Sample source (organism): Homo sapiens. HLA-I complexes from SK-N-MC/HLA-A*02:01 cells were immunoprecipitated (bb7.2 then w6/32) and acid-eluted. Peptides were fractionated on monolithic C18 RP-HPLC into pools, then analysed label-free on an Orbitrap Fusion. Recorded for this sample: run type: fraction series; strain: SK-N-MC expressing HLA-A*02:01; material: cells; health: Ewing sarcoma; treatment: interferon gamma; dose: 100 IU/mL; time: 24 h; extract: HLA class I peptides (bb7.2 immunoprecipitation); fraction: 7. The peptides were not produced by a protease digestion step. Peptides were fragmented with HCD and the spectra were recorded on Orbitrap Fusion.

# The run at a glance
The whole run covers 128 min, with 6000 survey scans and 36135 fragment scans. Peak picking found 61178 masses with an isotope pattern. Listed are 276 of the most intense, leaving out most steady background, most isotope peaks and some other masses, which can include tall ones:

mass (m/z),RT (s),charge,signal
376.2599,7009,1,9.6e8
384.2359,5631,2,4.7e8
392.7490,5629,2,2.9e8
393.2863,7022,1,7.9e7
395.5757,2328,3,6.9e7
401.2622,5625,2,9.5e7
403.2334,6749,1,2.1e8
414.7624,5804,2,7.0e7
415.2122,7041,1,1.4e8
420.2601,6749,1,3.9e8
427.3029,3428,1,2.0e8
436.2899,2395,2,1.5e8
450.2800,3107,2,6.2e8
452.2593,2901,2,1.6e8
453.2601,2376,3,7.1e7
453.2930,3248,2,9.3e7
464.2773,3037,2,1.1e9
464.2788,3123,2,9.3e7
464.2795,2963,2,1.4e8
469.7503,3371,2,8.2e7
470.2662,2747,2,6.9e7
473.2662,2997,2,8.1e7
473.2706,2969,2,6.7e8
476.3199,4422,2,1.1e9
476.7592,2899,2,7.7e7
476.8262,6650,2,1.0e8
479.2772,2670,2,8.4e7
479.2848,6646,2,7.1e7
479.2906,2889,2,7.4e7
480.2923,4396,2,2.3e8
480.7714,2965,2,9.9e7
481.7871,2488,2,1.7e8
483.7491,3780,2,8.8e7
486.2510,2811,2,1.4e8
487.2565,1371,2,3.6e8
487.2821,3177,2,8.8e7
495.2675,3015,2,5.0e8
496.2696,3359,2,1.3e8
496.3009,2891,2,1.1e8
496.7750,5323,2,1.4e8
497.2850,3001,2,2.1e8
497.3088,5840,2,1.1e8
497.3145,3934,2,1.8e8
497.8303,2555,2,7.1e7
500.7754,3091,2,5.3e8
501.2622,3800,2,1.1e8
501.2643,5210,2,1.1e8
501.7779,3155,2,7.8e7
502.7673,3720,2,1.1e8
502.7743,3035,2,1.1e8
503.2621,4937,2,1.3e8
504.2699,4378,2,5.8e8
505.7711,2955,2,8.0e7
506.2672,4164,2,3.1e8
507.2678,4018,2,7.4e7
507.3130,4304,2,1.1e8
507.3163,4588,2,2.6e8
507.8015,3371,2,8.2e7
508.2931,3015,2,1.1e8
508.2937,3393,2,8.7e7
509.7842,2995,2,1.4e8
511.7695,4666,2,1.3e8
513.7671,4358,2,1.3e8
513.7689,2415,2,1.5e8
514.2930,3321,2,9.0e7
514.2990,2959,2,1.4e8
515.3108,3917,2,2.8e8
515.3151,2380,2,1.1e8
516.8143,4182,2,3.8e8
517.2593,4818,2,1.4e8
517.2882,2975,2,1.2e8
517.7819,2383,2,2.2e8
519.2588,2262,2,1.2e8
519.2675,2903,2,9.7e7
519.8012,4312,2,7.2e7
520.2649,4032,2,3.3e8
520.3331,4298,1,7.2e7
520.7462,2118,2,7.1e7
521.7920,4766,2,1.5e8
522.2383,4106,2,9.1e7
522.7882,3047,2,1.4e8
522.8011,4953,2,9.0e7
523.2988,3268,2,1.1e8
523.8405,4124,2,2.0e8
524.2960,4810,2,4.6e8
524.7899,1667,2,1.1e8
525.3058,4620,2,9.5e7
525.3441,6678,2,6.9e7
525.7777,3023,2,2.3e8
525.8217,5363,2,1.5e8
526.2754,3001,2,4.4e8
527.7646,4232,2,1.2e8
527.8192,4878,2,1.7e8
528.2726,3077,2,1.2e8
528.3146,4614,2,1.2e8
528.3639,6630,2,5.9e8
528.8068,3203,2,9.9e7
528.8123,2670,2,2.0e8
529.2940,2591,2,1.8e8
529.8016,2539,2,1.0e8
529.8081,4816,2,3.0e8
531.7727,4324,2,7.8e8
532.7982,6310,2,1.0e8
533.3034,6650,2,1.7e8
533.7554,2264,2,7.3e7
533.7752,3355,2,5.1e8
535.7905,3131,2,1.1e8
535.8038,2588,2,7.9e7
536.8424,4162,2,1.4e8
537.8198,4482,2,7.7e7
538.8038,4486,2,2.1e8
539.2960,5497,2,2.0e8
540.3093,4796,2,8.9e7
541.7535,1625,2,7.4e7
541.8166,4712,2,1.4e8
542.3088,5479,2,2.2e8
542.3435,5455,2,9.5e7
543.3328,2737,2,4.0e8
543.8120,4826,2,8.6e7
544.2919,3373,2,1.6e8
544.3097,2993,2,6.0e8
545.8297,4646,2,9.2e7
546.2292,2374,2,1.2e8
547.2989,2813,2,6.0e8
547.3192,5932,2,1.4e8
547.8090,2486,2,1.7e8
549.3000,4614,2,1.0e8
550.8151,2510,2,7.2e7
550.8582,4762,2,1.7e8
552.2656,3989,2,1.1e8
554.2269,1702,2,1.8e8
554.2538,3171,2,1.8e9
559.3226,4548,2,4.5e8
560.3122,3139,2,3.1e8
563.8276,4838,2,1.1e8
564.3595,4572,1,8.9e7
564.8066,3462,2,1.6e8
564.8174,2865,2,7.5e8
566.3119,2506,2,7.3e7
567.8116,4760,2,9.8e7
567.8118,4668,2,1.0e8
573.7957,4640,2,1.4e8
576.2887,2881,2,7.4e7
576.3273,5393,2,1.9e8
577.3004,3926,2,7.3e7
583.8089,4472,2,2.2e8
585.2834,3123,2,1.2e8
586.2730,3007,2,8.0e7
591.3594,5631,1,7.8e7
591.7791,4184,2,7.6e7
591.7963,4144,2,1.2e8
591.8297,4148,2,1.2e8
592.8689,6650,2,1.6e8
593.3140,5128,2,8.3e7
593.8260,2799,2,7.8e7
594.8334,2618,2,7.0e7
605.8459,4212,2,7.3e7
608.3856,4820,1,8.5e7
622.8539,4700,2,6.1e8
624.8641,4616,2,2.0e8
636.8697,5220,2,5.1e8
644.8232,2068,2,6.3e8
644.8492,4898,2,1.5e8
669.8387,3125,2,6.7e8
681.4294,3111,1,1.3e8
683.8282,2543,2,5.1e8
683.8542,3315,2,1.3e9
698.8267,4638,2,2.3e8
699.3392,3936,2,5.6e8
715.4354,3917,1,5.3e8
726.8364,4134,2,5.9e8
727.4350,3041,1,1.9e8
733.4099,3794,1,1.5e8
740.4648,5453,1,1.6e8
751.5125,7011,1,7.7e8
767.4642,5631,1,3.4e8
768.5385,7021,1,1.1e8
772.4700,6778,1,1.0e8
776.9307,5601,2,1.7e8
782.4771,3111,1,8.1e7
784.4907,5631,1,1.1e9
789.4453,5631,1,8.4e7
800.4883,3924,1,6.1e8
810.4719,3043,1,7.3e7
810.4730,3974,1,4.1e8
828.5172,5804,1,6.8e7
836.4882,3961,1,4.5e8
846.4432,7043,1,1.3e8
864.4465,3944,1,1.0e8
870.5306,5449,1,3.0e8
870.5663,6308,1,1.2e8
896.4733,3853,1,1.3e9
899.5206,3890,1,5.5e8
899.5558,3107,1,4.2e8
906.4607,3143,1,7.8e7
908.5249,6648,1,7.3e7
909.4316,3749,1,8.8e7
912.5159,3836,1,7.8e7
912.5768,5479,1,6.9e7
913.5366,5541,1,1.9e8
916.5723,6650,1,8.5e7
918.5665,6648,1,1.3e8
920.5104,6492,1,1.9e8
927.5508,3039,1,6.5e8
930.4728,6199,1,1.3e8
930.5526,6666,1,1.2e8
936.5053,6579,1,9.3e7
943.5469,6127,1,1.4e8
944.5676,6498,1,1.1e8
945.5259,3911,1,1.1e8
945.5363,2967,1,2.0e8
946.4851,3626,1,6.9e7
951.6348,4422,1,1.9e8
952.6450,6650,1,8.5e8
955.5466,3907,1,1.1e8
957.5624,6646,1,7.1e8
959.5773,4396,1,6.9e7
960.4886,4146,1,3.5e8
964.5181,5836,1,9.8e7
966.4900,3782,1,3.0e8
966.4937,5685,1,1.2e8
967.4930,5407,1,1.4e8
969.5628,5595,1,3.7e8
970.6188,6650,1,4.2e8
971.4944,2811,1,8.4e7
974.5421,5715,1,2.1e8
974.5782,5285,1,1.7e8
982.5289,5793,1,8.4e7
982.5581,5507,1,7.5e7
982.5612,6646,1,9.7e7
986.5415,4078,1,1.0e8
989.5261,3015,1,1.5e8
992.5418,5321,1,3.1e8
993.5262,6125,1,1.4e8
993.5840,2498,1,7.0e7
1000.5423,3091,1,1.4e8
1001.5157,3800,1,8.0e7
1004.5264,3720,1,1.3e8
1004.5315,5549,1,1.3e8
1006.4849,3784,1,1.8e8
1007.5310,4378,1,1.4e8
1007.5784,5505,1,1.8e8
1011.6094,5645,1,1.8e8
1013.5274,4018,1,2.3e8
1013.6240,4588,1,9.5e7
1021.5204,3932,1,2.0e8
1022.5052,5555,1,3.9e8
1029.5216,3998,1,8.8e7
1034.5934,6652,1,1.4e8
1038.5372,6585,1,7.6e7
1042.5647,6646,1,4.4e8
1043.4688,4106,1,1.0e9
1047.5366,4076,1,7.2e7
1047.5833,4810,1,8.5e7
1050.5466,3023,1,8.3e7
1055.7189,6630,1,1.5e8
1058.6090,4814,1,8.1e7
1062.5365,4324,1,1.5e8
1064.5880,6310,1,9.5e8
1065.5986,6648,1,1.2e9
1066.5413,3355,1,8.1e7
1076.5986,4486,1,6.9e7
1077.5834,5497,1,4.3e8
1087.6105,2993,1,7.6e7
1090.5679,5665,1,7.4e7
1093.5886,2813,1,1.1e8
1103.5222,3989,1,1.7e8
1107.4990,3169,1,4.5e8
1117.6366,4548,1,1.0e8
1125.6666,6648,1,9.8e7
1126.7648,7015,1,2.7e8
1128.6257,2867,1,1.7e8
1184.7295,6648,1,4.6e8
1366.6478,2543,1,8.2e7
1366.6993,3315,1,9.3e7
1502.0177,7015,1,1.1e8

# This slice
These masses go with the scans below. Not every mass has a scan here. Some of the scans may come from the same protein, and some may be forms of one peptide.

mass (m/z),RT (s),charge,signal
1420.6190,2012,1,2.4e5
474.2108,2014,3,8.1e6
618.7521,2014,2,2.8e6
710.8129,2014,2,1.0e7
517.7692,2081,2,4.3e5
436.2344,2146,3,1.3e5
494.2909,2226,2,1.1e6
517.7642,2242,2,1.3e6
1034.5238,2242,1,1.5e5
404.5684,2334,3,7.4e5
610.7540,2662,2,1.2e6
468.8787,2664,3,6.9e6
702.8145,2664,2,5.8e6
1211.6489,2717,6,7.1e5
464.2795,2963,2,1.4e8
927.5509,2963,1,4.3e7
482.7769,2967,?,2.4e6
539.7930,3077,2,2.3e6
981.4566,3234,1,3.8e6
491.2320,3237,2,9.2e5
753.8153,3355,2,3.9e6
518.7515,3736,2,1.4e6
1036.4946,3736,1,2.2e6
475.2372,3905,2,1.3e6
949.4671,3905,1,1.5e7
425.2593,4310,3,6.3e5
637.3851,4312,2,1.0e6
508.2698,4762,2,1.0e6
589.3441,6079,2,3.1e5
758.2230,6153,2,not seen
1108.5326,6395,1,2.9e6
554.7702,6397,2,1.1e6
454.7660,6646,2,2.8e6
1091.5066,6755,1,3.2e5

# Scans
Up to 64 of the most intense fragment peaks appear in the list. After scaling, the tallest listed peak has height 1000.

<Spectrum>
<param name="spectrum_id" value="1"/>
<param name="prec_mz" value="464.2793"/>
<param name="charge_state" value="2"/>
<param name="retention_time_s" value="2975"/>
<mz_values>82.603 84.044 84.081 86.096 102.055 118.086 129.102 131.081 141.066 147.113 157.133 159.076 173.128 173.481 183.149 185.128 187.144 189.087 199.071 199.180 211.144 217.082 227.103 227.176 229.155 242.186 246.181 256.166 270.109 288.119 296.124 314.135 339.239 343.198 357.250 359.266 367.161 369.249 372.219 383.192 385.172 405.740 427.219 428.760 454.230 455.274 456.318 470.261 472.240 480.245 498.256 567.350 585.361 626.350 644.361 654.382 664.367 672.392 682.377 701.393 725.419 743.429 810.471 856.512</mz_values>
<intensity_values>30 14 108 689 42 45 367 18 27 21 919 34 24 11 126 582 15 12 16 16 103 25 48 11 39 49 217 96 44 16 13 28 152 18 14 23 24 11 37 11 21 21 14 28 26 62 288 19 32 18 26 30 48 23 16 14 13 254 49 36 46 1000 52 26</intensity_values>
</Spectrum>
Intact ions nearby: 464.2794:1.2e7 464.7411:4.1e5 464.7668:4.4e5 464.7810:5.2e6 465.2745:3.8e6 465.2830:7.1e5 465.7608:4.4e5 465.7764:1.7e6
Top hit: ALASEPLKV (almost certain)
Source protein: Oxidation resistance protein 1 (OXR1, Q8N573)
Fragment ions: imm(E-H2O) (84.044); imm(K-NH3) (84.081); imm(L/I) (86.096); imm(E) (102.055); y1 (118.086); internal-AS-CO (131.081); internal-AS-H2O (141.066); a2 (157.133); internal-AS (159.076); internal-PL-CO (183.149); b2 (185.128); internal-SE-CO (189.087); internal-SE-H2O (199.071); internal-PL (211.144); internal-SE (217.082); internal-EP (227.103); y2-NH3 (229.155); internal-LK (242.186); y2 (246.181); b3 (256.166); internal-ASE-H2O (270.109); internal-ASE (288.119); internal-SEP-H2O (296.124); internal-SEP (314.135); internal-PLK (339.239); b4 (343.198); y3 (359.266); y7++ (372.219); internal-ASEP (385.172); b8++ (405.740); internal-SEPL (427.219); y8++ (428.760); b5-H2O (454.230); precursor-H2O++ (455.274); y4 (456.318); b5 (472.240); y5-H2O (567.350); y5 (585.361); y6-H2O (654.382); b7-H2O (664.367); y6 (672.392); b7 (682.377); y7-H2O (725.419); y7 (743.429); b8 (810.471); y8 (856.512)

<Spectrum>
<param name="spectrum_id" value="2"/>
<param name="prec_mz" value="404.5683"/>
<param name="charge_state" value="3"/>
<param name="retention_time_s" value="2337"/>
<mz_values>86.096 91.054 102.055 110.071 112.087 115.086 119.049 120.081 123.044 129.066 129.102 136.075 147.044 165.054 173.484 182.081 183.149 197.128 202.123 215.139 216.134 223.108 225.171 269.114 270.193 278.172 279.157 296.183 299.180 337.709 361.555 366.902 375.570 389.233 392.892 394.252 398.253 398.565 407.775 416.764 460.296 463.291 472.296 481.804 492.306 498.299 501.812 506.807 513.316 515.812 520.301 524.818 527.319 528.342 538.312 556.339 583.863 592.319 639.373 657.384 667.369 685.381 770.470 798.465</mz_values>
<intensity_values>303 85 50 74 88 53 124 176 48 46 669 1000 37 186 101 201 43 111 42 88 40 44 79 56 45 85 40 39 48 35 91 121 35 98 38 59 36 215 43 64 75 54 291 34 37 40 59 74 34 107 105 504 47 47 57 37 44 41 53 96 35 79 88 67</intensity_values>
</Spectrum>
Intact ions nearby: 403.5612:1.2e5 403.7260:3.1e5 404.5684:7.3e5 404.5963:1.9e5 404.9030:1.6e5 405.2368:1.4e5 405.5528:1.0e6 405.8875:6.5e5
Top hit: TIIISSSLKSY (about even) / RLSLRFLGSY (less likely)
More than one sequence is compatible with the scan.
Source protein: Protein SPO16 homolog (SPO16, Q5VVC0), if the peptide is right
Fragment ions for the leading candidate: imm(L/I) (86.096); imm(Y) (136.075); y1 (182.081); b2-H2O (197.128); b2 (215.139); y2 (269.114); precursor-H2O+++ (398.565); b9-H2O++ (463.291); b9++ (472.296); b10-H2O++ (506.807); b10++ (515.812); b5 (528.342)

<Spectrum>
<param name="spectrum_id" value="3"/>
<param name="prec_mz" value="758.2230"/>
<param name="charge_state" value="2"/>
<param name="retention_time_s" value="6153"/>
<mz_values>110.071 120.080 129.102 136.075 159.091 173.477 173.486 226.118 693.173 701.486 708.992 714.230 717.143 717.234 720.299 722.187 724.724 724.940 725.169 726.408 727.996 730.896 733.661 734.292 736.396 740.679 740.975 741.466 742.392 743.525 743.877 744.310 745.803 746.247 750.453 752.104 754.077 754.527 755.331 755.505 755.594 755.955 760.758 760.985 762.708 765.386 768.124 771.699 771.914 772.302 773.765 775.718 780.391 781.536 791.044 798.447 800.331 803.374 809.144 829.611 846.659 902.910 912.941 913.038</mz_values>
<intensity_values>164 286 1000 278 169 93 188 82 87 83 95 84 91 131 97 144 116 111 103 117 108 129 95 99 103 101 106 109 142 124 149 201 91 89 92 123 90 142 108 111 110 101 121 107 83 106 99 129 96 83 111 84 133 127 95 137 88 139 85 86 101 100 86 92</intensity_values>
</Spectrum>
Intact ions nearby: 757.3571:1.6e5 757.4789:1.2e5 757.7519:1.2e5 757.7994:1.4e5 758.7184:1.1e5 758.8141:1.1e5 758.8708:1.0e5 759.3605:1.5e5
Top hit: no peptide assigned

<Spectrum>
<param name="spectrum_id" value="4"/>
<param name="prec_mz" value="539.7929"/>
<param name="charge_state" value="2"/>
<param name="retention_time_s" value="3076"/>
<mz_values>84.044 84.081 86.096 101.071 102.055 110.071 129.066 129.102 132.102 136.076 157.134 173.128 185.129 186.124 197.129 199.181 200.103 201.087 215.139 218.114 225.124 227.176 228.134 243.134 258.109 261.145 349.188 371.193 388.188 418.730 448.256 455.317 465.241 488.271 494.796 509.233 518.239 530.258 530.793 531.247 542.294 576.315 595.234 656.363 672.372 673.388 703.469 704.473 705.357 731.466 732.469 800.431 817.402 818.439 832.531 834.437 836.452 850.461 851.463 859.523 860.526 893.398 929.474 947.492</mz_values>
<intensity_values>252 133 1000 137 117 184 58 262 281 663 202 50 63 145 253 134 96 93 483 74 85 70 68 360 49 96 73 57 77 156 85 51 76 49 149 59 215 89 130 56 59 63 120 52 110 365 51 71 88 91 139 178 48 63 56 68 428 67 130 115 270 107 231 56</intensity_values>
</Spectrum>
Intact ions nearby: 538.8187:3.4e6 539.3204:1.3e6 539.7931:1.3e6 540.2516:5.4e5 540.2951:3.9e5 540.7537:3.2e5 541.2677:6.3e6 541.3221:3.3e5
Top hit: ELYGKVQEI (almost certain)
Source protein: GDP-mannose 4,6 dehydratase (GMDS, O60547)
Fragment ions: imm(E-H2O) (84.044); imm(K-NH3) (84.081); imm(L/I) (86.096); imm(Q) (101.071); a1 (102.055); y1 (132.102); imm(Y) (136.076); internal-GK (186.124); a2 (215.139); b2-H2O (225.124); internal-VQ (228.134); b2 (243.134); internal-QE (258.109); y2 (261.145); internal-YGK (349.188); y3-H2O (371.193); b3-H2O (388.188); y7++ (418.730); internal-YGKV (448.256); b8-H2O++ (465.241); y4 (488.271); precursor-H2O++ (530.793); y6-NH3 (656.363); b6-H2O (672.372); y6 (673.388); b7-H2O (800.431); b7 (818.439); y7 (836.452); b8-H2O (929.474); b8 (947.492)

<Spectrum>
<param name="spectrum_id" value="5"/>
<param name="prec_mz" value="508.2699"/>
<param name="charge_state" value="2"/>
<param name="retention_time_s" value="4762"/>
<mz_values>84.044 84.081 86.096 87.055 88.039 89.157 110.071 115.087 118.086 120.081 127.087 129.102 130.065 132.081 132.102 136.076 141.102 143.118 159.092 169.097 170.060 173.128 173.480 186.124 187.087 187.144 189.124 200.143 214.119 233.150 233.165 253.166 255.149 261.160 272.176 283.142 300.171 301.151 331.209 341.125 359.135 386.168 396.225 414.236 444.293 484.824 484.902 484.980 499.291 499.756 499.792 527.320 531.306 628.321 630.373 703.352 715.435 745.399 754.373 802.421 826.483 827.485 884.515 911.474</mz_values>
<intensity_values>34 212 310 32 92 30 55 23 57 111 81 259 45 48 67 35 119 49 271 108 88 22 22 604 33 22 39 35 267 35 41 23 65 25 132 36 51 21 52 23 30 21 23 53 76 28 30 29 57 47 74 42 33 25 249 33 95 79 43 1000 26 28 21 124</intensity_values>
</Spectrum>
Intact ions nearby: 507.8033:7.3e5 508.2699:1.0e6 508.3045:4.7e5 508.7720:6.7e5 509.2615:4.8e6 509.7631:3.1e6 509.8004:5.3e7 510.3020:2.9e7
Top hit: NVGDWLRGV (almost certain)
Source protein: Mitochondrial import receptor subunit TOM6 homolog (TOMM6, Q96B49)
Fragment ions: imm(L/I) (86.096); a1 (87.055); imm(D) (88.039); y1 (118.086); imm(W) (159.092); a2 (186.124); b2 (214.119); internal-WL-CO (272.176); internal-WL (300.171); y3 (331.209); internal-GDW (359.135); b4 (386.168); y4 (444.293); precursor-NH3++ (499.756); y5 (630.373); y6 (745.399); y7 (802.421)

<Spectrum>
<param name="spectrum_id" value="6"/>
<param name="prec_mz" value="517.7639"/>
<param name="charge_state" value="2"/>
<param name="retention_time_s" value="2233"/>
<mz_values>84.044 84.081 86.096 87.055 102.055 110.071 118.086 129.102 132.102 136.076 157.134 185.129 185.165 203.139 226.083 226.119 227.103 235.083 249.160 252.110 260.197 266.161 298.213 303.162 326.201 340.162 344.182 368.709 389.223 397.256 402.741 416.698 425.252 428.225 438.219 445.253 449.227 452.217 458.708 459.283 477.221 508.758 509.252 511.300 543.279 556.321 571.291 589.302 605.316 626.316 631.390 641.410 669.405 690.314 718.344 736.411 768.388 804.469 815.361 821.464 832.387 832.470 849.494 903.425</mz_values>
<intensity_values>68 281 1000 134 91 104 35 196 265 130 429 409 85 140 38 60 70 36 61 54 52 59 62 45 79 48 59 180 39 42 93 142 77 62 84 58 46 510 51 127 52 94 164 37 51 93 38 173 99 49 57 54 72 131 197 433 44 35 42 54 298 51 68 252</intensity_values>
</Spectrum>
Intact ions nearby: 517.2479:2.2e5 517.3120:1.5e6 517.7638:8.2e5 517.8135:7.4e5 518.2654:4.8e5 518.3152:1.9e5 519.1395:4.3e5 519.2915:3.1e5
Top hit: KM[+15.9949]LEAENAL (almost certain)
Source protein: Rho GTPase-activating protein 29 (ARHGAP29, Q52LW3)
Fragment ions: imm(E-H2O) (84.044); imm(K-NH3) (84.081); imm(L/I) (86.096); imm(N) (87.055); imm(E) (102.055); y1 (132.102); y2-H2O (185.129); y2 (203.139); b3 (389.223); b7++ (416.698); b8++ (452.217); precursor-H2O++ (508.758); precursor-NH3++ (509.252); b5-H2O (571.291); b5 (589.302); b6 (718.344); b7-CH4SO (768.388); b7-NH3 (815.361); b7 (832.387); b8 (903.425)

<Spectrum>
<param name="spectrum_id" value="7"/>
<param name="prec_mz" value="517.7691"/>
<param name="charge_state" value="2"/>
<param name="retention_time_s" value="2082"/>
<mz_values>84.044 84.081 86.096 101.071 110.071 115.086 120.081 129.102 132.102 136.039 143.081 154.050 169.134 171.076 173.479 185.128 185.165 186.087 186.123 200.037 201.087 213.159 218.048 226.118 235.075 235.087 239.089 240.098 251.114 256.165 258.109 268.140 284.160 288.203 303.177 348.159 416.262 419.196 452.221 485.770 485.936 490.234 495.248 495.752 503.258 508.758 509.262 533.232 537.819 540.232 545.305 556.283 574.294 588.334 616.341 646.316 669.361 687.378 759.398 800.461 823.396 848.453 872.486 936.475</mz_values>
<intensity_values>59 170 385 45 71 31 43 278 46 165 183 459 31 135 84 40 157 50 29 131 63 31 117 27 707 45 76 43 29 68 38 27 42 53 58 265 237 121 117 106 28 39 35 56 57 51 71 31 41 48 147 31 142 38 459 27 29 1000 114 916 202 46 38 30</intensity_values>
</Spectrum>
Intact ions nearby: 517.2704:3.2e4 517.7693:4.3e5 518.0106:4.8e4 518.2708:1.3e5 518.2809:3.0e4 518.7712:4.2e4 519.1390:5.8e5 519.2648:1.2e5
Top hit: SM[+15.9949]IAAEQRL (almost certain)
Source protein: Transcription initiation factor TFIID subunit 1 (TAF1, P21675)
Fragment ions: imm(E-H2O) (84.044); imm(L/I) (86.096); imm(Q) (101.071); internal-AA-CO (115.086); y1 (132.102); internal-AA (143.081); b2-CH4SO (171.076); internal-IA (185.128); internal-AE (201.087); b2 (235.075); internal-EQ-H2O (240.098); internal-IAA (256.165); internal-EQ (258.109); b3-CH4SO (284.160); y2 (288.203); b3 (348.159); y3 (416.262); b4 (419.196); b8++ (452.221); precursor-CH4SO++ (485.770); b5 (490.234); precursor-H2O++ (508.758); y4 (545.305); y5 (616.341); y6 (687.378); y7 (800.461)

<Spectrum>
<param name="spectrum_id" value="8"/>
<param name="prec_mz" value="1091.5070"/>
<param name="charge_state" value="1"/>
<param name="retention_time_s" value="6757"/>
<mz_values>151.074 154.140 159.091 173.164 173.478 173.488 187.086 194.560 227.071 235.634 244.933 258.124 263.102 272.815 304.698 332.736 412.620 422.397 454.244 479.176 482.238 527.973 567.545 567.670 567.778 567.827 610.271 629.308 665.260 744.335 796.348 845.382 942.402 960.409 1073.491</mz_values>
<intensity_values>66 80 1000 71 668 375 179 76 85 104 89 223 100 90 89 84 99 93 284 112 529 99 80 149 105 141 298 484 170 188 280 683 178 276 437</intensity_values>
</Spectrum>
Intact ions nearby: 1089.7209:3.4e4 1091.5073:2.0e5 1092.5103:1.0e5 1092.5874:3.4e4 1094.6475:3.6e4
Top hit: [-17.0265]-QLAWFDTDL (almost certain)
Source protein: Catenin beta-1 (CTNNB1, P35222)
Fragment ions: imm(W) (159.091); internal-AW (258.124); internal-FD (263.102); a4 (454.244); internal-FDTD (479.176); b4 (482.238); y5 (610.271); b5 (629.308); b6 (744.335); y6 (796.348); b7 (845.382); b8-H2O (942.402); b8 (960.409); precursor-H2O (1073.491)

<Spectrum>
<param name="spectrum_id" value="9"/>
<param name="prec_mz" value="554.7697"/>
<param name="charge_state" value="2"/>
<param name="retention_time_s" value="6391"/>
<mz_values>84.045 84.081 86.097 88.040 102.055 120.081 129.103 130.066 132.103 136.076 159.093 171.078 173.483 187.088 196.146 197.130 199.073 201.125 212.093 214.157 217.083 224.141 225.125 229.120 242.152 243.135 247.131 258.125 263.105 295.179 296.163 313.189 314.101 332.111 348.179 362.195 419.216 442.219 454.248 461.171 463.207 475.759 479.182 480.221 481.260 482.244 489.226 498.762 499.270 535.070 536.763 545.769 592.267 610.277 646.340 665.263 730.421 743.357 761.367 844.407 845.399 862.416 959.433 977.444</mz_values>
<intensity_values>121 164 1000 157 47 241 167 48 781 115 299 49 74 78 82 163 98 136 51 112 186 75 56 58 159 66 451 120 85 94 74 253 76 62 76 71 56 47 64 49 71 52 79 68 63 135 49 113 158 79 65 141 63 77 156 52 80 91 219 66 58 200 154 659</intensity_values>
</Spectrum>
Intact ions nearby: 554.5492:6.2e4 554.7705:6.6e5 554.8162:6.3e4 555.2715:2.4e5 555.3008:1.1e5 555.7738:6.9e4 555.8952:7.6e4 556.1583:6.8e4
Against scan 8, this peptide measures about 17.03 Da heavier. Shared peaks include scan 8's y5. Shifted by that mass: scan 8's b4 to 499.270, b5 to 646.340, b6 to 761.367, b7 to 862.416, b8 to 977.444.
Top hit: QLAWFDTDL (almost certain)
Source protein: Catenin beta-1 (CTNNB1, P35222)
Fragment ions: imm(Q-NH3) (84.045); imm(L/I) (86.097); imm(D) (88.040); imm(F) (120.081); y1 (132.103); imm(W) (159.093); internal-DT-H2O (199.073); a2 (214.157); internal-DT (217.083); b2-H2O (224.141); b2-NH3 (225.125); y2-H2O (229.120); b2 (242.152); y2 (247.131); internal-AW (258.125); internal-FD (263.105); b3-H2O (295.179); b3-NH3 (296.163); b3 (313.189); internal-DTD-H2O (314.101); internal-DTD (332.111); y3 (348.179); y4 (463.207); internal-FDTD (479.182); b4-H2O (481.260); b4-NH3 (482.244); b4 (499.270); precursor-H2O++ (545.769); y5-H2O (592.267); y5 (610.277); b5 (646.340); b6-H2O (743.357); b6 (761.367); b7-H2O (844.407); b7 (862.416); b8-H2O (959.433); b8 (977.444)

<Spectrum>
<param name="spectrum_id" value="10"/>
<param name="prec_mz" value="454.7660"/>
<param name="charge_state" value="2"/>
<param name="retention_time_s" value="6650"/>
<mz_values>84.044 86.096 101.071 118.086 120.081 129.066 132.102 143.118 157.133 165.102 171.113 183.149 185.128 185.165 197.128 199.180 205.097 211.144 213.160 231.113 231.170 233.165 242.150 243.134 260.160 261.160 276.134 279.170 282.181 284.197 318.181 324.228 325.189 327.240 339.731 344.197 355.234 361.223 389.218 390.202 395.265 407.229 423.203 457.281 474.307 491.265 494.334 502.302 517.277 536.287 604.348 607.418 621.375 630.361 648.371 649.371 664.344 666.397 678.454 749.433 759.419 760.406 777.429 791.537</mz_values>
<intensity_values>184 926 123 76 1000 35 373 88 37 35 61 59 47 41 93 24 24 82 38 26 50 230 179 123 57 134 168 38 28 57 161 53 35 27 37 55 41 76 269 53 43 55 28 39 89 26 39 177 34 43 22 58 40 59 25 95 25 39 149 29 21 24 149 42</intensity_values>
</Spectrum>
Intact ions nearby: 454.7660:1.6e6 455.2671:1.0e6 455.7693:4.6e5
Top hit: GLLAGFAFL (more likely than not) / GLLAFGAFL (less likely)
The order of two neighbouring residues is in doubt.
Source protein: Bax inhibitor 1 (TMBIM6, P55061), if the peptide is right
Fragment ions for the leading candidate: imm(L/I) (86.096); internal-AG-CO (101.071); imm(F) (120.081); internal-AG (129.066); y1 (132.102); a2 (143.118); internal-LA-CO (157.133); b2 (171.113); internal-LA (185.128); internal-GF (205.097); internal-LAG (242.150); internal-AGF (276.134); y2 (279.170); b3 (284.197); a4 (327.240); b4 (355.234); internal-GFAF (423.203); b7 (630.361); a8 (749.433); b8-H2O (759.419); b8 (777.429)
Probably co-isolated: FLGAIFQL, 2+, precursor 454.77. Ions: y2 (260.160); b2 (261.160); b3 (318.181); b4 (389.218); y3 (407.229); b5 (502.302); y6 (648.371); b6 (649.371)

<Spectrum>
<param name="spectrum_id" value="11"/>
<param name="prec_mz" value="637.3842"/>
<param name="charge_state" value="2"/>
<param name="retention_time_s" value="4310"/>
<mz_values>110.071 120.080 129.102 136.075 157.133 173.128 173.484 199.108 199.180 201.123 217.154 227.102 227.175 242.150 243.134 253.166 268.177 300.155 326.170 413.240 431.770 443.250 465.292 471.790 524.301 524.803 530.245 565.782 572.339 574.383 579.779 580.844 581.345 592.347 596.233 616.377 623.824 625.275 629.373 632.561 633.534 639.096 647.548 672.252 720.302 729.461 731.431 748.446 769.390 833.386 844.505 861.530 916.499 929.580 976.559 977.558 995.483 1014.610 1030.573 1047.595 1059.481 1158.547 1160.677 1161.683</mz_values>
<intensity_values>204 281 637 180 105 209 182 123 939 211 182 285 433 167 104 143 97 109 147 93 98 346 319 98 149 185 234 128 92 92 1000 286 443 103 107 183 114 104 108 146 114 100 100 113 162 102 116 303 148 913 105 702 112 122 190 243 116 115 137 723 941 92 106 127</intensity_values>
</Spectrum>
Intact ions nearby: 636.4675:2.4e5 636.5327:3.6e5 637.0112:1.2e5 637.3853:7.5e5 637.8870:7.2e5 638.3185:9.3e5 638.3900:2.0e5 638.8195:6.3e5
Top hit: LLADIRKGFQL (almost certain)
Source protein: Inverted formin-2 (INF2, Q27J81)
Fragment ions: imm(F) (120.080); a2 (199.180); b2 (227.175); y2-H2O (242.150); y2-NH3 (243.134); internal-LAD (300.155); b4 (413.240); y9++ (524.301); y9++ iso1 (524.803); y10++ (580.844); y5 (592.347); y6 (748.446); y7-NH3 (844.505); y7 (861.530); y8 (976.559); b9 (1014.610); y9-NH3 (1030.573); y9 (1047.595); y10 (1160.677); y10 iso1 (1161.683)
Probably co-isolated: KM[+15.9949]WEELPEVV, 2+, precursor 638.32. Ions: y2 (217.154); y4 (443.250); b5 (720.302); b6 (833.386); b8 (1059.481); b9 (1158.547)

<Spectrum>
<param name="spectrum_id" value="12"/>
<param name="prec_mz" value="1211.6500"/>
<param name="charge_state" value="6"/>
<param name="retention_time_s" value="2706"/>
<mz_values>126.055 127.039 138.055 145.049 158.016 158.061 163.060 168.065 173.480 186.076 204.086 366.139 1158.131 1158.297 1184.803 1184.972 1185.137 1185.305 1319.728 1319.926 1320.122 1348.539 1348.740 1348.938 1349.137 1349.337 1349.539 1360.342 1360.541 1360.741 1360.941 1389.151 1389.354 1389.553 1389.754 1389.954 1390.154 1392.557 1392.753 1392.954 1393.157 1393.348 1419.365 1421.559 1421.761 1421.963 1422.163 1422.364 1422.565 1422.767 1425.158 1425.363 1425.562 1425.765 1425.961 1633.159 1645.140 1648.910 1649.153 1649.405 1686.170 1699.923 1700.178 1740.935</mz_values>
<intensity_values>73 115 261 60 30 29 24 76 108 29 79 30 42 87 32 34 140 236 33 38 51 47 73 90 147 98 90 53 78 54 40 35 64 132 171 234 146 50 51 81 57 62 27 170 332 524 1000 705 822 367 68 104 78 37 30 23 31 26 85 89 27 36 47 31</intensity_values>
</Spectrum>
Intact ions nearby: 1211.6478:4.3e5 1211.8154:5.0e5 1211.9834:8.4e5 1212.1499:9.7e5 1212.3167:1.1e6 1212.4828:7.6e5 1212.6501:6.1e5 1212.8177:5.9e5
Top hit: none found

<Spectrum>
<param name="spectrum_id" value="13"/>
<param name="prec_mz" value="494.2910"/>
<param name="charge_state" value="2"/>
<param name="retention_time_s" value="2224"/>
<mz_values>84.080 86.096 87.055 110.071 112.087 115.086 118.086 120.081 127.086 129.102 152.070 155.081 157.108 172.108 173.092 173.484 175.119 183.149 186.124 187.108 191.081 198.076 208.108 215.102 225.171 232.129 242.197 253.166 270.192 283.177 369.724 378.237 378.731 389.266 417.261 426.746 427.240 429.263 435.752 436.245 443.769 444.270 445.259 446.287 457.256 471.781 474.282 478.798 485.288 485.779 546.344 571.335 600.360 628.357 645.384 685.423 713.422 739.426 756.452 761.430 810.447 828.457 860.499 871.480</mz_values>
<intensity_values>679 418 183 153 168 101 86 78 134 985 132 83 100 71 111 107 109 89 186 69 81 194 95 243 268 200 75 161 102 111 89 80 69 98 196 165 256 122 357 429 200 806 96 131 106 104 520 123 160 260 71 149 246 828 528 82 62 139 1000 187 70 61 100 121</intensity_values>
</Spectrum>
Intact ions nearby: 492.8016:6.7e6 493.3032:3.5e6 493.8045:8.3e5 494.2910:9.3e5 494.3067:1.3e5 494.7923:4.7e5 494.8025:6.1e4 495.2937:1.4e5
Top hit: RLFGPGKNV (almost certain)
Source protein: Transcription initiation factor TFIID subunit 1 (TAF1, P21675)
Fragment ions: imm(K-NH3) (84.080); imm(L/I) (86.096); imm(N) (87.055); imm(R-NH3) (112.087); y1 (118.086); imm(F) (120.081); internal-GP-CO (127.086); internal-GP (155.081); internal-GK (186.124); y2-NH3 (215.102); y2 (232.129); a2 (242.197); b2-NH3 (253.166); b2 (270.192); internal-PGK (283.177); b7-H2O++ (369.724); b7++ (378.731); a3 (389.266); b3 (417.261); b8-H2O++ (426.746); b8-NH3++ (427.240); b8++ (435.752); a4 (446.287); b4-NH3 (457.256); b4 (474.282); precursor-H2O++ (485.288); precursor-NH3++ (485.779); b5 (571.335); a6 (600.360); b6 (628.357); b7-NH3 (739.426); b7 (756.452)

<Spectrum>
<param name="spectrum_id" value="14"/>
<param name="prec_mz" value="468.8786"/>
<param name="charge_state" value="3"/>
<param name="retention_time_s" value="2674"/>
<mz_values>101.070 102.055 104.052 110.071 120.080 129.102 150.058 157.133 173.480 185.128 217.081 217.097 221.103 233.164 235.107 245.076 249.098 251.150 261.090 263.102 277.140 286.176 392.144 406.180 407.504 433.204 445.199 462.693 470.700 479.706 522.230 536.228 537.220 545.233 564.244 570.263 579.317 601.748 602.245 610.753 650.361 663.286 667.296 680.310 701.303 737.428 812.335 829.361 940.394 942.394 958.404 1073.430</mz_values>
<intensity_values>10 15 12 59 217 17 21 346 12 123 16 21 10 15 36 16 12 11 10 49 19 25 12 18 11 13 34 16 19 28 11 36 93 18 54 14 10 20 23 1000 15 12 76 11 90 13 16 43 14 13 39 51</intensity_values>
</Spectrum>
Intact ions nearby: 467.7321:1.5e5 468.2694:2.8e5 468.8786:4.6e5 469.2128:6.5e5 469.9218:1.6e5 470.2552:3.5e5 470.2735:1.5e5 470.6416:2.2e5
Top hit: ALFDEQHREEM (almost certain)
Source protein: Transcription initiation factor TFIID subunit 1 (TAF1, P21675)
Fragment ions: imm(Q) (101.070); imm(E) (102.055); imm(M) (104.052); imm(H) (110.071); imm(F) (120.080); y1 (150.058); a2 (157.133); b2 (185.128); internal-DE-CO (217.081); internal-FD-CO (235.107); internal-DE (245.076); y2-H2O (261.090); internal-FD (263.102); internal-FDE (392.144); y6-H2O++ (406.180); y9+++ (407.504); y10+++ (445.199); y7-H2O++ (470.700); y7++ (479.706); y8++ (537.220); y4 (564.244); y9-H2O++ (601.748); y9-NH3++ (602.245); y9++ (610.753); y10++ (667.296); y5 (701.303); y6-NH3 (812.335); y6 (829.361); y7-H2O (940.394); y7 (958.404); y8 (1073.430)

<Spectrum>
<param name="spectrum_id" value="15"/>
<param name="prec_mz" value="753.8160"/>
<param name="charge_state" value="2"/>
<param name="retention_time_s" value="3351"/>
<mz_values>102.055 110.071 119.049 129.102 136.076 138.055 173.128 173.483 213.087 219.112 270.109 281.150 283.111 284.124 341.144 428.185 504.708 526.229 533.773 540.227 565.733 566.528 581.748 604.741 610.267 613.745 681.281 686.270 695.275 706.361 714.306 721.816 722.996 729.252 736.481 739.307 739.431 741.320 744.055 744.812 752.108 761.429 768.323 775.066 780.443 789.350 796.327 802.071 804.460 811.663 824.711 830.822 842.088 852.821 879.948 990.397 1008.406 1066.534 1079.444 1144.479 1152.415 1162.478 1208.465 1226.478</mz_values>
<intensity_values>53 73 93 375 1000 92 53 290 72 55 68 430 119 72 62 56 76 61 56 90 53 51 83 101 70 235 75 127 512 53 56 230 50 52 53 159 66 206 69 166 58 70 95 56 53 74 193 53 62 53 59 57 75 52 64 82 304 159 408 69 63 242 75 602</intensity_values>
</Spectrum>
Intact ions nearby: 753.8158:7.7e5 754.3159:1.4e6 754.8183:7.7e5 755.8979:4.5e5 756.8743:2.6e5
Top hit: KTYGGCEGPDAM[+15.9949]YV (almost certain)
Source protein: Elongin-C (ELOC, Q15369)
Fragment ions: imm(E) (102.055); imm(Y) (136.076); internal-PD (213.087); internal-GPD (270.109); y2 (281.150); internal-EGP (284.124); internal-GPDA (341.144); y3 (428.185); b10++ (504.708); b11++ (540.227); b12-H2O++ (604.741); b6 (610.267); b12++ (613.745); b13-H2O++ (686.270); b13++ (695.275); precursor-CH4SO++ (721.816); b7 (739.307); precursor-H2O++ (744.812); y7 (768.323); b8 (796.327); b10-H2O (990.397); b10 (1008.406); b11 (1079.444); b12-CH4SO (1162.478); b12-H2O (1208.465); b12 (1226.478)

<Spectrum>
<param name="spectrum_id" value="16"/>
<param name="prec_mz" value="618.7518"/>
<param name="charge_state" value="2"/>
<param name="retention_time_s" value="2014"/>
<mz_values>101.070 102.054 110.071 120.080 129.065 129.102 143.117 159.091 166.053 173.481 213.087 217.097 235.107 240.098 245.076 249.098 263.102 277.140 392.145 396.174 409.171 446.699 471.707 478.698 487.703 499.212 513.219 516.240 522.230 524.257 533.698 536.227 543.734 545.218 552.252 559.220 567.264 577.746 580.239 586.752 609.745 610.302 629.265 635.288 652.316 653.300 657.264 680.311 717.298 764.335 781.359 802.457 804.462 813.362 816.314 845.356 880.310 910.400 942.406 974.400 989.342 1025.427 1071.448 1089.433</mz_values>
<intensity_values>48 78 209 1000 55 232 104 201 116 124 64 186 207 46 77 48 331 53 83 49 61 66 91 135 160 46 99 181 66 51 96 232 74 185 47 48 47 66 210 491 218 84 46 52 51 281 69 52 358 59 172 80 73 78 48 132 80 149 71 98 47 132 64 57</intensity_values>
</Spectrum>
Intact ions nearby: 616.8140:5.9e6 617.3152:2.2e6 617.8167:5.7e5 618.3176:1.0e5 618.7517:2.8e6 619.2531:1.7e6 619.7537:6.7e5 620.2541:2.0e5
Top hit: FDEQHREEM[+15.9949] (almost certain)
Source protein: Transcription initiation factor TFIID subunit 1 (TAF1, P21675)
Fragment ions: imm(Q) (101.070); imm(E) (102.054); imm(H) (110.071); imm(F) (120.080); y1 (166.053); a2 (235.107); internal-DE (245.076); b2 (263.102); b3 (392.145); b7++ (471.707); y7-H2O++ (478.698); y7++ (487.703); y8-CH4SO++ (513.219); y4-CH4SO (516.240); b8++ (536.227); y8++ (545.218); internal-HREE (552.252); y4 (580.239); precursor-CH4SO++ (586.752); precursor-H2O++ (609.745); a5 (629.265); y5-CH4SO (653.300); b5 (657.264); y5 (717.298); y6-CH4SO (781.359); b6 (813.362); y6 (845.356); y7-CH4SO (910.400); b7 (942.406); y7 (974.400); y8-CH4SO (1025.427); b8 (1071.448); y8 (1089.433)

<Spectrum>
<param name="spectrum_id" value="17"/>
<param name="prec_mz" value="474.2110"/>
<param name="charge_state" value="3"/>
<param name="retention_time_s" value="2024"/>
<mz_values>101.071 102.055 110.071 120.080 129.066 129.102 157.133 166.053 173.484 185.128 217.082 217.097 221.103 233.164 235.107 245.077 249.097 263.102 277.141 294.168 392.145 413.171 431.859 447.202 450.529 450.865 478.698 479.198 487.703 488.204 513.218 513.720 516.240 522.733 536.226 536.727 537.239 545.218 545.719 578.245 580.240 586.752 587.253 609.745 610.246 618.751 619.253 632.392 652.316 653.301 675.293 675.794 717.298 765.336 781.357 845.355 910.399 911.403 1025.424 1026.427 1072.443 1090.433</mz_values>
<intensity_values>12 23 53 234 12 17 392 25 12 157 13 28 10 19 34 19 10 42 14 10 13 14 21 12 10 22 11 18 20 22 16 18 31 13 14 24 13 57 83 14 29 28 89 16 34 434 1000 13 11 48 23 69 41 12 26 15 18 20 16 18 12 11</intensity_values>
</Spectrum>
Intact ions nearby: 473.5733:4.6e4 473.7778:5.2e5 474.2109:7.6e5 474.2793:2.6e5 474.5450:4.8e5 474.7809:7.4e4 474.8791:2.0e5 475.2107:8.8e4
Against scan 14, the neutral mass is about 16.00 Da heavier. Shared peaks include that scan's b2. Moved by the same mass, divided by the ion's charge: scan 14's y1 to 166.053, y4 to 580.240, y5 to 717.298, y6 to 845.355, y7++ to 487.703.
Top hit: ALFDEQHREEM[+15.9949] (almost certain)
Source protein: Transcription initiation factor TFIID subunit 1 (TAF1, P21675)
Fragment ions: imm(Q) (101.071); imm(E) (102.055); imm(H) (110.071); imm(F) (120.080); a2 (157.133); y1 (166.053); b2 (185.128); internal-DE-CO (217.082); internal-FD-CO (235.107); internal-DE (245.077); internal-FD (263.102); internal-HR (294.168); internal-FDE (392.145); y10+++ (450.529); y7-H2O++ (478.698); y7++ (487.703); y7++ iso1 (488.204); y8-CH4SO++ (513.218); y8-CH4SO++ iso1 (513.720); y4-CH4SO (516.240); y8++ (545.218); y4 (580.240); y9-CH4SO++ (586.752); y9-H2O++ (609.745); y9++ (618.751); y5-CH4SO (653.301); y10++ (675.293); y5 (717.298); y6-CH4SO (781.357); y6 (845.355); y7-CH4SO (910.399); y7-CH4SO iso1 (911.403); y8-CH4SO (1025.424); y8-CH4SO iso1 (1026.427)

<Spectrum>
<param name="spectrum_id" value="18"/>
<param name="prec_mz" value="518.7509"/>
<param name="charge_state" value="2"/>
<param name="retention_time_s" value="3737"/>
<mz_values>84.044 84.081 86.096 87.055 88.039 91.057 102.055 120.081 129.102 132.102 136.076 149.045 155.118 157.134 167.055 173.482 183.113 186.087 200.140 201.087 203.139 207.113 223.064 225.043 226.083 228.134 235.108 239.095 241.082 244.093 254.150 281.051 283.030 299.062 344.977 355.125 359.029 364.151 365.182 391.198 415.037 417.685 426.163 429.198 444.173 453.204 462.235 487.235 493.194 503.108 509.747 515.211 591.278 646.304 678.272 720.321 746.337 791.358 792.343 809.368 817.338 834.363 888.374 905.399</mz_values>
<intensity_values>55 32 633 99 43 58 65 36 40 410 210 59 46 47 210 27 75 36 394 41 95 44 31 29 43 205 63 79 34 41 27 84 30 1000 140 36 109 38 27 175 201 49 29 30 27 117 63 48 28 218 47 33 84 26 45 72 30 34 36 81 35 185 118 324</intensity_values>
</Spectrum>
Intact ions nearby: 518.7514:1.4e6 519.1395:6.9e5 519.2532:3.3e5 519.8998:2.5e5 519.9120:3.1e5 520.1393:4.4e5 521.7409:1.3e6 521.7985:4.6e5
Top hit: NLYAEENAI (almost certain)
Source protein: Tumor susceptibility gene 101 protein (TSG101, Q99816)
Fragment ions: imm(E-H2O) (84.044); imm(L/I) (86.096); a1 (87.055); imm(E) (102.055); y1 (132.102); imm(Y) (136.076); internal-NA (186.087); a2 (200.140); internal-AE (201.087); y2 (203.139); internal-YA-CO (207.113); internal-EN-H2O (226.083); b2 (228.134); internal-YA (235.108); internal-EN (244.093); internal-YAE (364.151); b3 (391.198); y4-NH3 (429.198); internal-AEEN (444.173); b4 (462.235); internal-YAEE (493.194); precursor-H2O++ (509.747); b5 (591.278); y6 (646.304); b6 (720.321); y7-H2O (791.358); y7-NH3 (792.343); y7 (809.368); b7-NH3 (817.338); b7 (834.363); b8-NH3 (888.374); b8 (905.399)

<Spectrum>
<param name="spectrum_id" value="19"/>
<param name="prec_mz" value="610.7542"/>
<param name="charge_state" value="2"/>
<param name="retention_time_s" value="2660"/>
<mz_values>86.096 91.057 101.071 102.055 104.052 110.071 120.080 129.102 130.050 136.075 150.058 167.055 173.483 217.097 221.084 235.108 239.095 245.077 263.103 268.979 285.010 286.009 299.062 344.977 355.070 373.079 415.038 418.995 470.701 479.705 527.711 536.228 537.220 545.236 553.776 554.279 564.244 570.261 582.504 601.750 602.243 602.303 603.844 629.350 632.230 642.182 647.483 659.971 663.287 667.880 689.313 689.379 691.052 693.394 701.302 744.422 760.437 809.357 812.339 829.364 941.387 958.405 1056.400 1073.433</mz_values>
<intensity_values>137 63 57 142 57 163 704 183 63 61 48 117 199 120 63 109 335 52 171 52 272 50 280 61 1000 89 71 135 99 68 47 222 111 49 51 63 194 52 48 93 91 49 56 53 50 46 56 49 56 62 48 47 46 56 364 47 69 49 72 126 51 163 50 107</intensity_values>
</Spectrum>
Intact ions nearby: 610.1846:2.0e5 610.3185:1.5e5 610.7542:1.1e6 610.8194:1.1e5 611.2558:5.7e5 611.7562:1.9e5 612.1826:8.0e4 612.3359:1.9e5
Relative to scan 16, the neutral mass is about 16.00 Da lighter. Shared peaks include scan 16's b2 and b8++. Shifted by that mass: scan 16's y1 to 150.058, y4 to 564.244, y5 to 701.302, y6 to 829.364, y7 to 958.405.
Top hit: FDEQHREEM (almost certain)
Source protein: Transcription initiation factor TFIID subunit 1 (TAF1, P21675)
Fragment ions: imm(Q) (101.071); imm(E) (102.055); imm(M) (104.052); imm(H) (110.071); imm(F) (120.080); y1 (150.058); a2 (235.108); b2 (263.103); y7-H2O++ (470.701); y7++ (479.705); b8-NH3++ (527.711); b8++ (536.228); y8++ (537.220); y4 (564.244); precursor-H2O++ (601.750); precursor-NH3++ (602.243); y5 (701.302); y6-NH3 (812.339); y6 (829.364); y7 (958.405); y8-NH3 (1056.400); y8 (1073.433)

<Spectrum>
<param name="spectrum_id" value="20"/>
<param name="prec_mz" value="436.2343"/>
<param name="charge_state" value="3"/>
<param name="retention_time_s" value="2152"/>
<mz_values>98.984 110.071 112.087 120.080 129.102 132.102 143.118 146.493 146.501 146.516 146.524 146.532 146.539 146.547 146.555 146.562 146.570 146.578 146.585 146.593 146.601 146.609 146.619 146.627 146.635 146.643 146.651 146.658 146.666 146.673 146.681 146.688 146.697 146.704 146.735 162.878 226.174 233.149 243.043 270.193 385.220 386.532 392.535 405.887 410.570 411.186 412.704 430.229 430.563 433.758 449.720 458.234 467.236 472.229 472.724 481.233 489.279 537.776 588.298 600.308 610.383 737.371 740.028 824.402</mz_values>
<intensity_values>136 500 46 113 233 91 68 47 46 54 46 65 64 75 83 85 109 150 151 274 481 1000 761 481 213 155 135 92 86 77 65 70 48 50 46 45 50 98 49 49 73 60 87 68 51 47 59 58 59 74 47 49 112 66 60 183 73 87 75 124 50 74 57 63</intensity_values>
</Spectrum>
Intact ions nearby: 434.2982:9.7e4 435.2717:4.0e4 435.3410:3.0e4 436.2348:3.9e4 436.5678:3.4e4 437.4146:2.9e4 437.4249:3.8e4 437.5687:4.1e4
Top hit: RLDSQHSHLTL (almost certain)
Source protein: BLOC-2 complex member HPS3 (HPS3, Q969F9)
Fragment ions: imm(H) (110.071); imm(R-NH3) (112.087); y1 (132.102); y2 (233.149); b2 (270.193); b3 (385.220); b7++ (412.704); precursor-H2O+++ (430.229); precursor-NH3+++ (430.563); b8-H2O++ (472.229); b8-NH3++ (472.724); b8++ (481.233); b9++ (537.776); b10++ (588.298); b5 (600.308); b6 (737.371); b7 (824.402)

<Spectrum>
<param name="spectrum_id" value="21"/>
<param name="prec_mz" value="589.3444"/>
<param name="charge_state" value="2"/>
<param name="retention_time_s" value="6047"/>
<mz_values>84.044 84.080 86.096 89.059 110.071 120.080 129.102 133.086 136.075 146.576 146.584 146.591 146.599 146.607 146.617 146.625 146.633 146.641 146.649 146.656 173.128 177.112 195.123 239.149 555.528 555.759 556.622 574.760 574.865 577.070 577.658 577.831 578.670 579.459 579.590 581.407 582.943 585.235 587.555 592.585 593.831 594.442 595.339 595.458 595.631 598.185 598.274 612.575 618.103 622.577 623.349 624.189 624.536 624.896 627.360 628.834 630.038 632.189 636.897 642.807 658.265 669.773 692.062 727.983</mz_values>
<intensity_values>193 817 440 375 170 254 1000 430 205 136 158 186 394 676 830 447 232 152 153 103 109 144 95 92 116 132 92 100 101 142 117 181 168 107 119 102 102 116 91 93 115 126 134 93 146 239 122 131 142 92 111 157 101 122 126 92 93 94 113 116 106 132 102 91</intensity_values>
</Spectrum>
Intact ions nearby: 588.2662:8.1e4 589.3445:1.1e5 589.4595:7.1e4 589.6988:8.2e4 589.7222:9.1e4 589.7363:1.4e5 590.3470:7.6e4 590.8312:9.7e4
Top hit: unidentified

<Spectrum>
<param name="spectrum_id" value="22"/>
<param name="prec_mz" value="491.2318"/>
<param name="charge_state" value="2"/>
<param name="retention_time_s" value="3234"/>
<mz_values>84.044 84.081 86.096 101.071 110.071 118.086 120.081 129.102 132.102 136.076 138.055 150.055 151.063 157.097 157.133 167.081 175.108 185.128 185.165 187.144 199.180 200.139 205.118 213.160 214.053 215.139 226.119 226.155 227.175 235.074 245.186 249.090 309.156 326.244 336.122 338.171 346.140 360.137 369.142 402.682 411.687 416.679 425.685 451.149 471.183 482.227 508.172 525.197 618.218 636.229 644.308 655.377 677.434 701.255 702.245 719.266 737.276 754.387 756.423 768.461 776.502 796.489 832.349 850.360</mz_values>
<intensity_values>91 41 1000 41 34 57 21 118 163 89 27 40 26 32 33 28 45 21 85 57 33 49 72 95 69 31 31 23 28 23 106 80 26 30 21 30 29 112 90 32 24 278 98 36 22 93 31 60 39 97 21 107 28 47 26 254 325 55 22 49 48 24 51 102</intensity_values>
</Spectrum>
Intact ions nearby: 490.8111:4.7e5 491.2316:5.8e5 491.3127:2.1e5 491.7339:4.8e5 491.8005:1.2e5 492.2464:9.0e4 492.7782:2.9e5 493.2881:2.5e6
Top hit: TM[+15.9949]SDGQTLL (almost certain)
Source protein: Rabankyrin-5 (ANKFY1, Q9P2R3)
Fragment ions: imm(Q-NH3) (84.044); imm(L/I) (86.096); imm(Q) (101.071); y1 (132.102); internal-TL-CO (187.144); internal-TL (215.139); y2-H2O (227.175); internal-M[+15.9949]S (235.074); y2 (245.186); b2 (249.090); b3 (336.122); b4 (451.149); precursor-H2O++ (482.227); b5 (508.172); b6-H2O (618.218); b6 (636.229); b7-H2O (719.266); b7 (737.276); b8-H2O (832.349); b8 (850.360)

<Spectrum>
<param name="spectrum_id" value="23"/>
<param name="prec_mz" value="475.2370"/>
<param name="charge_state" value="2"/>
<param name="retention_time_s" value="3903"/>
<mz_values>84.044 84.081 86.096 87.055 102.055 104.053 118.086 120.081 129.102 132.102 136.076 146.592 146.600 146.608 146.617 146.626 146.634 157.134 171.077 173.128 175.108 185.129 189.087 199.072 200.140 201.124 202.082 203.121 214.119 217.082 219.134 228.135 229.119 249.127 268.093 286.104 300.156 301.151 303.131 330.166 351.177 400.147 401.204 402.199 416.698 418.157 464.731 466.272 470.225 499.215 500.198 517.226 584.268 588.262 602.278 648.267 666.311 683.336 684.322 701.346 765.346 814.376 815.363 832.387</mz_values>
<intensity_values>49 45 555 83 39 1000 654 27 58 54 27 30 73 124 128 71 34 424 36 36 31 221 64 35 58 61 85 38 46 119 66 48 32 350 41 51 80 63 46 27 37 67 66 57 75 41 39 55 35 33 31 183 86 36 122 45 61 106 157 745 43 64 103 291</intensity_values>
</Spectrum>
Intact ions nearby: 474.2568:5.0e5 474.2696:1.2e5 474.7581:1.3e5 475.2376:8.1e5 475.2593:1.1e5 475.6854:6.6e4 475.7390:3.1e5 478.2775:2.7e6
Top hit: ALDTSNVMV (almost certain)
Source protein: Inverted formin-2 (INF2, Q27J81)
Fragment ions: imm(L/I) (86.096); imm(N) (87.055); imm(M) (104.053); y1 (118.086); a2 (157.134); internal-TS-H2O (171.077); b2 (185.129); internal-TS (189.087); internal-DT-H2O (199.072); internal-LD-CO (201.124); internal-SN (202.082); internal-NV (214.119); internal-DT (217.082); internal-LD (229.119); y2 (249.127); b3 (300.156); internal-SNV (301.151); internal-TSN (303.131); internal-LDT (330.166); b4 (401.204); internal-TSNV (402.199); internal-DTSN (418.157); b5-H2O (470.225); b6-H2O (584.268); b6 (602.278); b7-H2O (683.336); b7-NH3 (684.322); b7 (701.346); y7 (765.346); b8-H2O (814.376); b8-NH3 (815.363); b8 (832.387)

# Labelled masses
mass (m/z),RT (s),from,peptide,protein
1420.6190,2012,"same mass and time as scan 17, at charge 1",ALFDEQHREEM[+15.9949],TAF1
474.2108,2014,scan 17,ALFDEQHREEM[+15.9949],TAF1
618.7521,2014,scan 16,FDEQHREEM[+15.9949],TAF1
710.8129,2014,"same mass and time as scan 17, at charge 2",ALFDEQHREEM[+15.9949],TAF1
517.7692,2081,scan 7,SM[+15.9949]IAAEQRL,TAF1
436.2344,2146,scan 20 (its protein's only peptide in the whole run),RLDSQHSHLTL,HPS3 (rests on one peptide)
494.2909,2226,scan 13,RLFGPGKNV,TAF1
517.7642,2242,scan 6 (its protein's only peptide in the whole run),KM[+15.9949]LEAENAL,ARHGAP29 (rests on one peptide)
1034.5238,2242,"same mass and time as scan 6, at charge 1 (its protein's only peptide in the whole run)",KM[+15.9949]LEAENAL,ARHGAP29 (rests on one peptide)
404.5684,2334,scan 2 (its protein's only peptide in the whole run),TIIISSSLKSY (uncertain),"SPO16, if the peptide is right (rests on one peptide)"
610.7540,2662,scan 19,FDEQHREEM,TAF1
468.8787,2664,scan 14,ALFDEQHREEM,TAF1
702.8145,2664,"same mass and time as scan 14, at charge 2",ALFDEQHREEM,TAF1
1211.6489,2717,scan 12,unlabelled,-
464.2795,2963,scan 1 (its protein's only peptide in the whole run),ALASEPLKV,OXR1 (rests on one peptide)
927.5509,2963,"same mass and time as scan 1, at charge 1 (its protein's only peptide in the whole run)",ALASEPLKV,OXR1 (rests on one peptide)
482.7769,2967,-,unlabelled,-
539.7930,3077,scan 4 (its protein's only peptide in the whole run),ELYGKVQEI,GMDS (rests on one peptide)
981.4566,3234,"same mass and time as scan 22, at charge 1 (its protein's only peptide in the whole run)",TM[+15.9949]SDGQTLL,ANKFY1 (rests on one peptide)
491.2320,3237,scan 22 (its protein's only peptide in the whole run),TM[+15.9949]SDGQTLL,ANKFY1 (rests on one peptide)
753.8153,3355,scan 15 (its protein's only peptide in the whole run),KTYGGCEGPDAM[+15.9949]YV,ELOC (rests on one peptide)
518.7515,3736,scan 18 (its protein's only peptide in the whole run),NLYAEENAI,TSG101 (rests on one peptide)
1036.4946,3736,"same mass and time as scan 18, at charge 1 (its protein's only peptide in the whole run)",NLYAEENAI,TSG101 (rests on one peptide)
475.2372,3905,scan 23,ALDTSNVMV,INF2
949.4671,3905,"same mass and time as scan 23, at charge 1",ALDTSNVMV,INF2
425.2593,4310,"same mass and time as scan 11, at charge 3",LLADIRKGFQL,INF2
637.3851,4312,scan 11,LLADIRKGFQL,INF2
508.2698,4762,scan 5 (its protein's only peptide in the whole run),NVGDWLRGV,TOMM6 (rests on one peptide)
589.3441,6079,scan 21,unlabelled,-
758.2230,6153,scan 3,unlabelled,-
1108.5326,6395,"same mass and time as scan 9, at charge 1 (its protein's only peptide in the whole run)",QLAWFDTDL,CTNNB1 (rests on one peptide)
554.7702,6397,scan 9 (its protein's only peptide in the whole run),QLAWFDTDL,CTNNB1 (rests on one peptide)
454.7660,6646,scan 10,GLLAGFAFL (uncertain),"TMBIM6, if the peptide is right"
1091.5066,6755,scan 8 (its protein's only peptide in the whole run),[-17.0265]-QLAWFDTDL,CTNNB1 (rests on one peptide)

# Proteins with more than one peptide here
- Scans 7, 13, 14, 16, 17 and 19: 4 peptides of Transcription initiation factor TFIID subunit 1 (TAF1, P21675). These scans cover residues 264-272, 911-919 and 1231-1241 of its 1893 residues.
- Scans 11 and 23: 2 peptides of Inverted formin-2 (INF2, Q27J81). These scans cover residues 131-139 and 976-986 of its 1249 residues.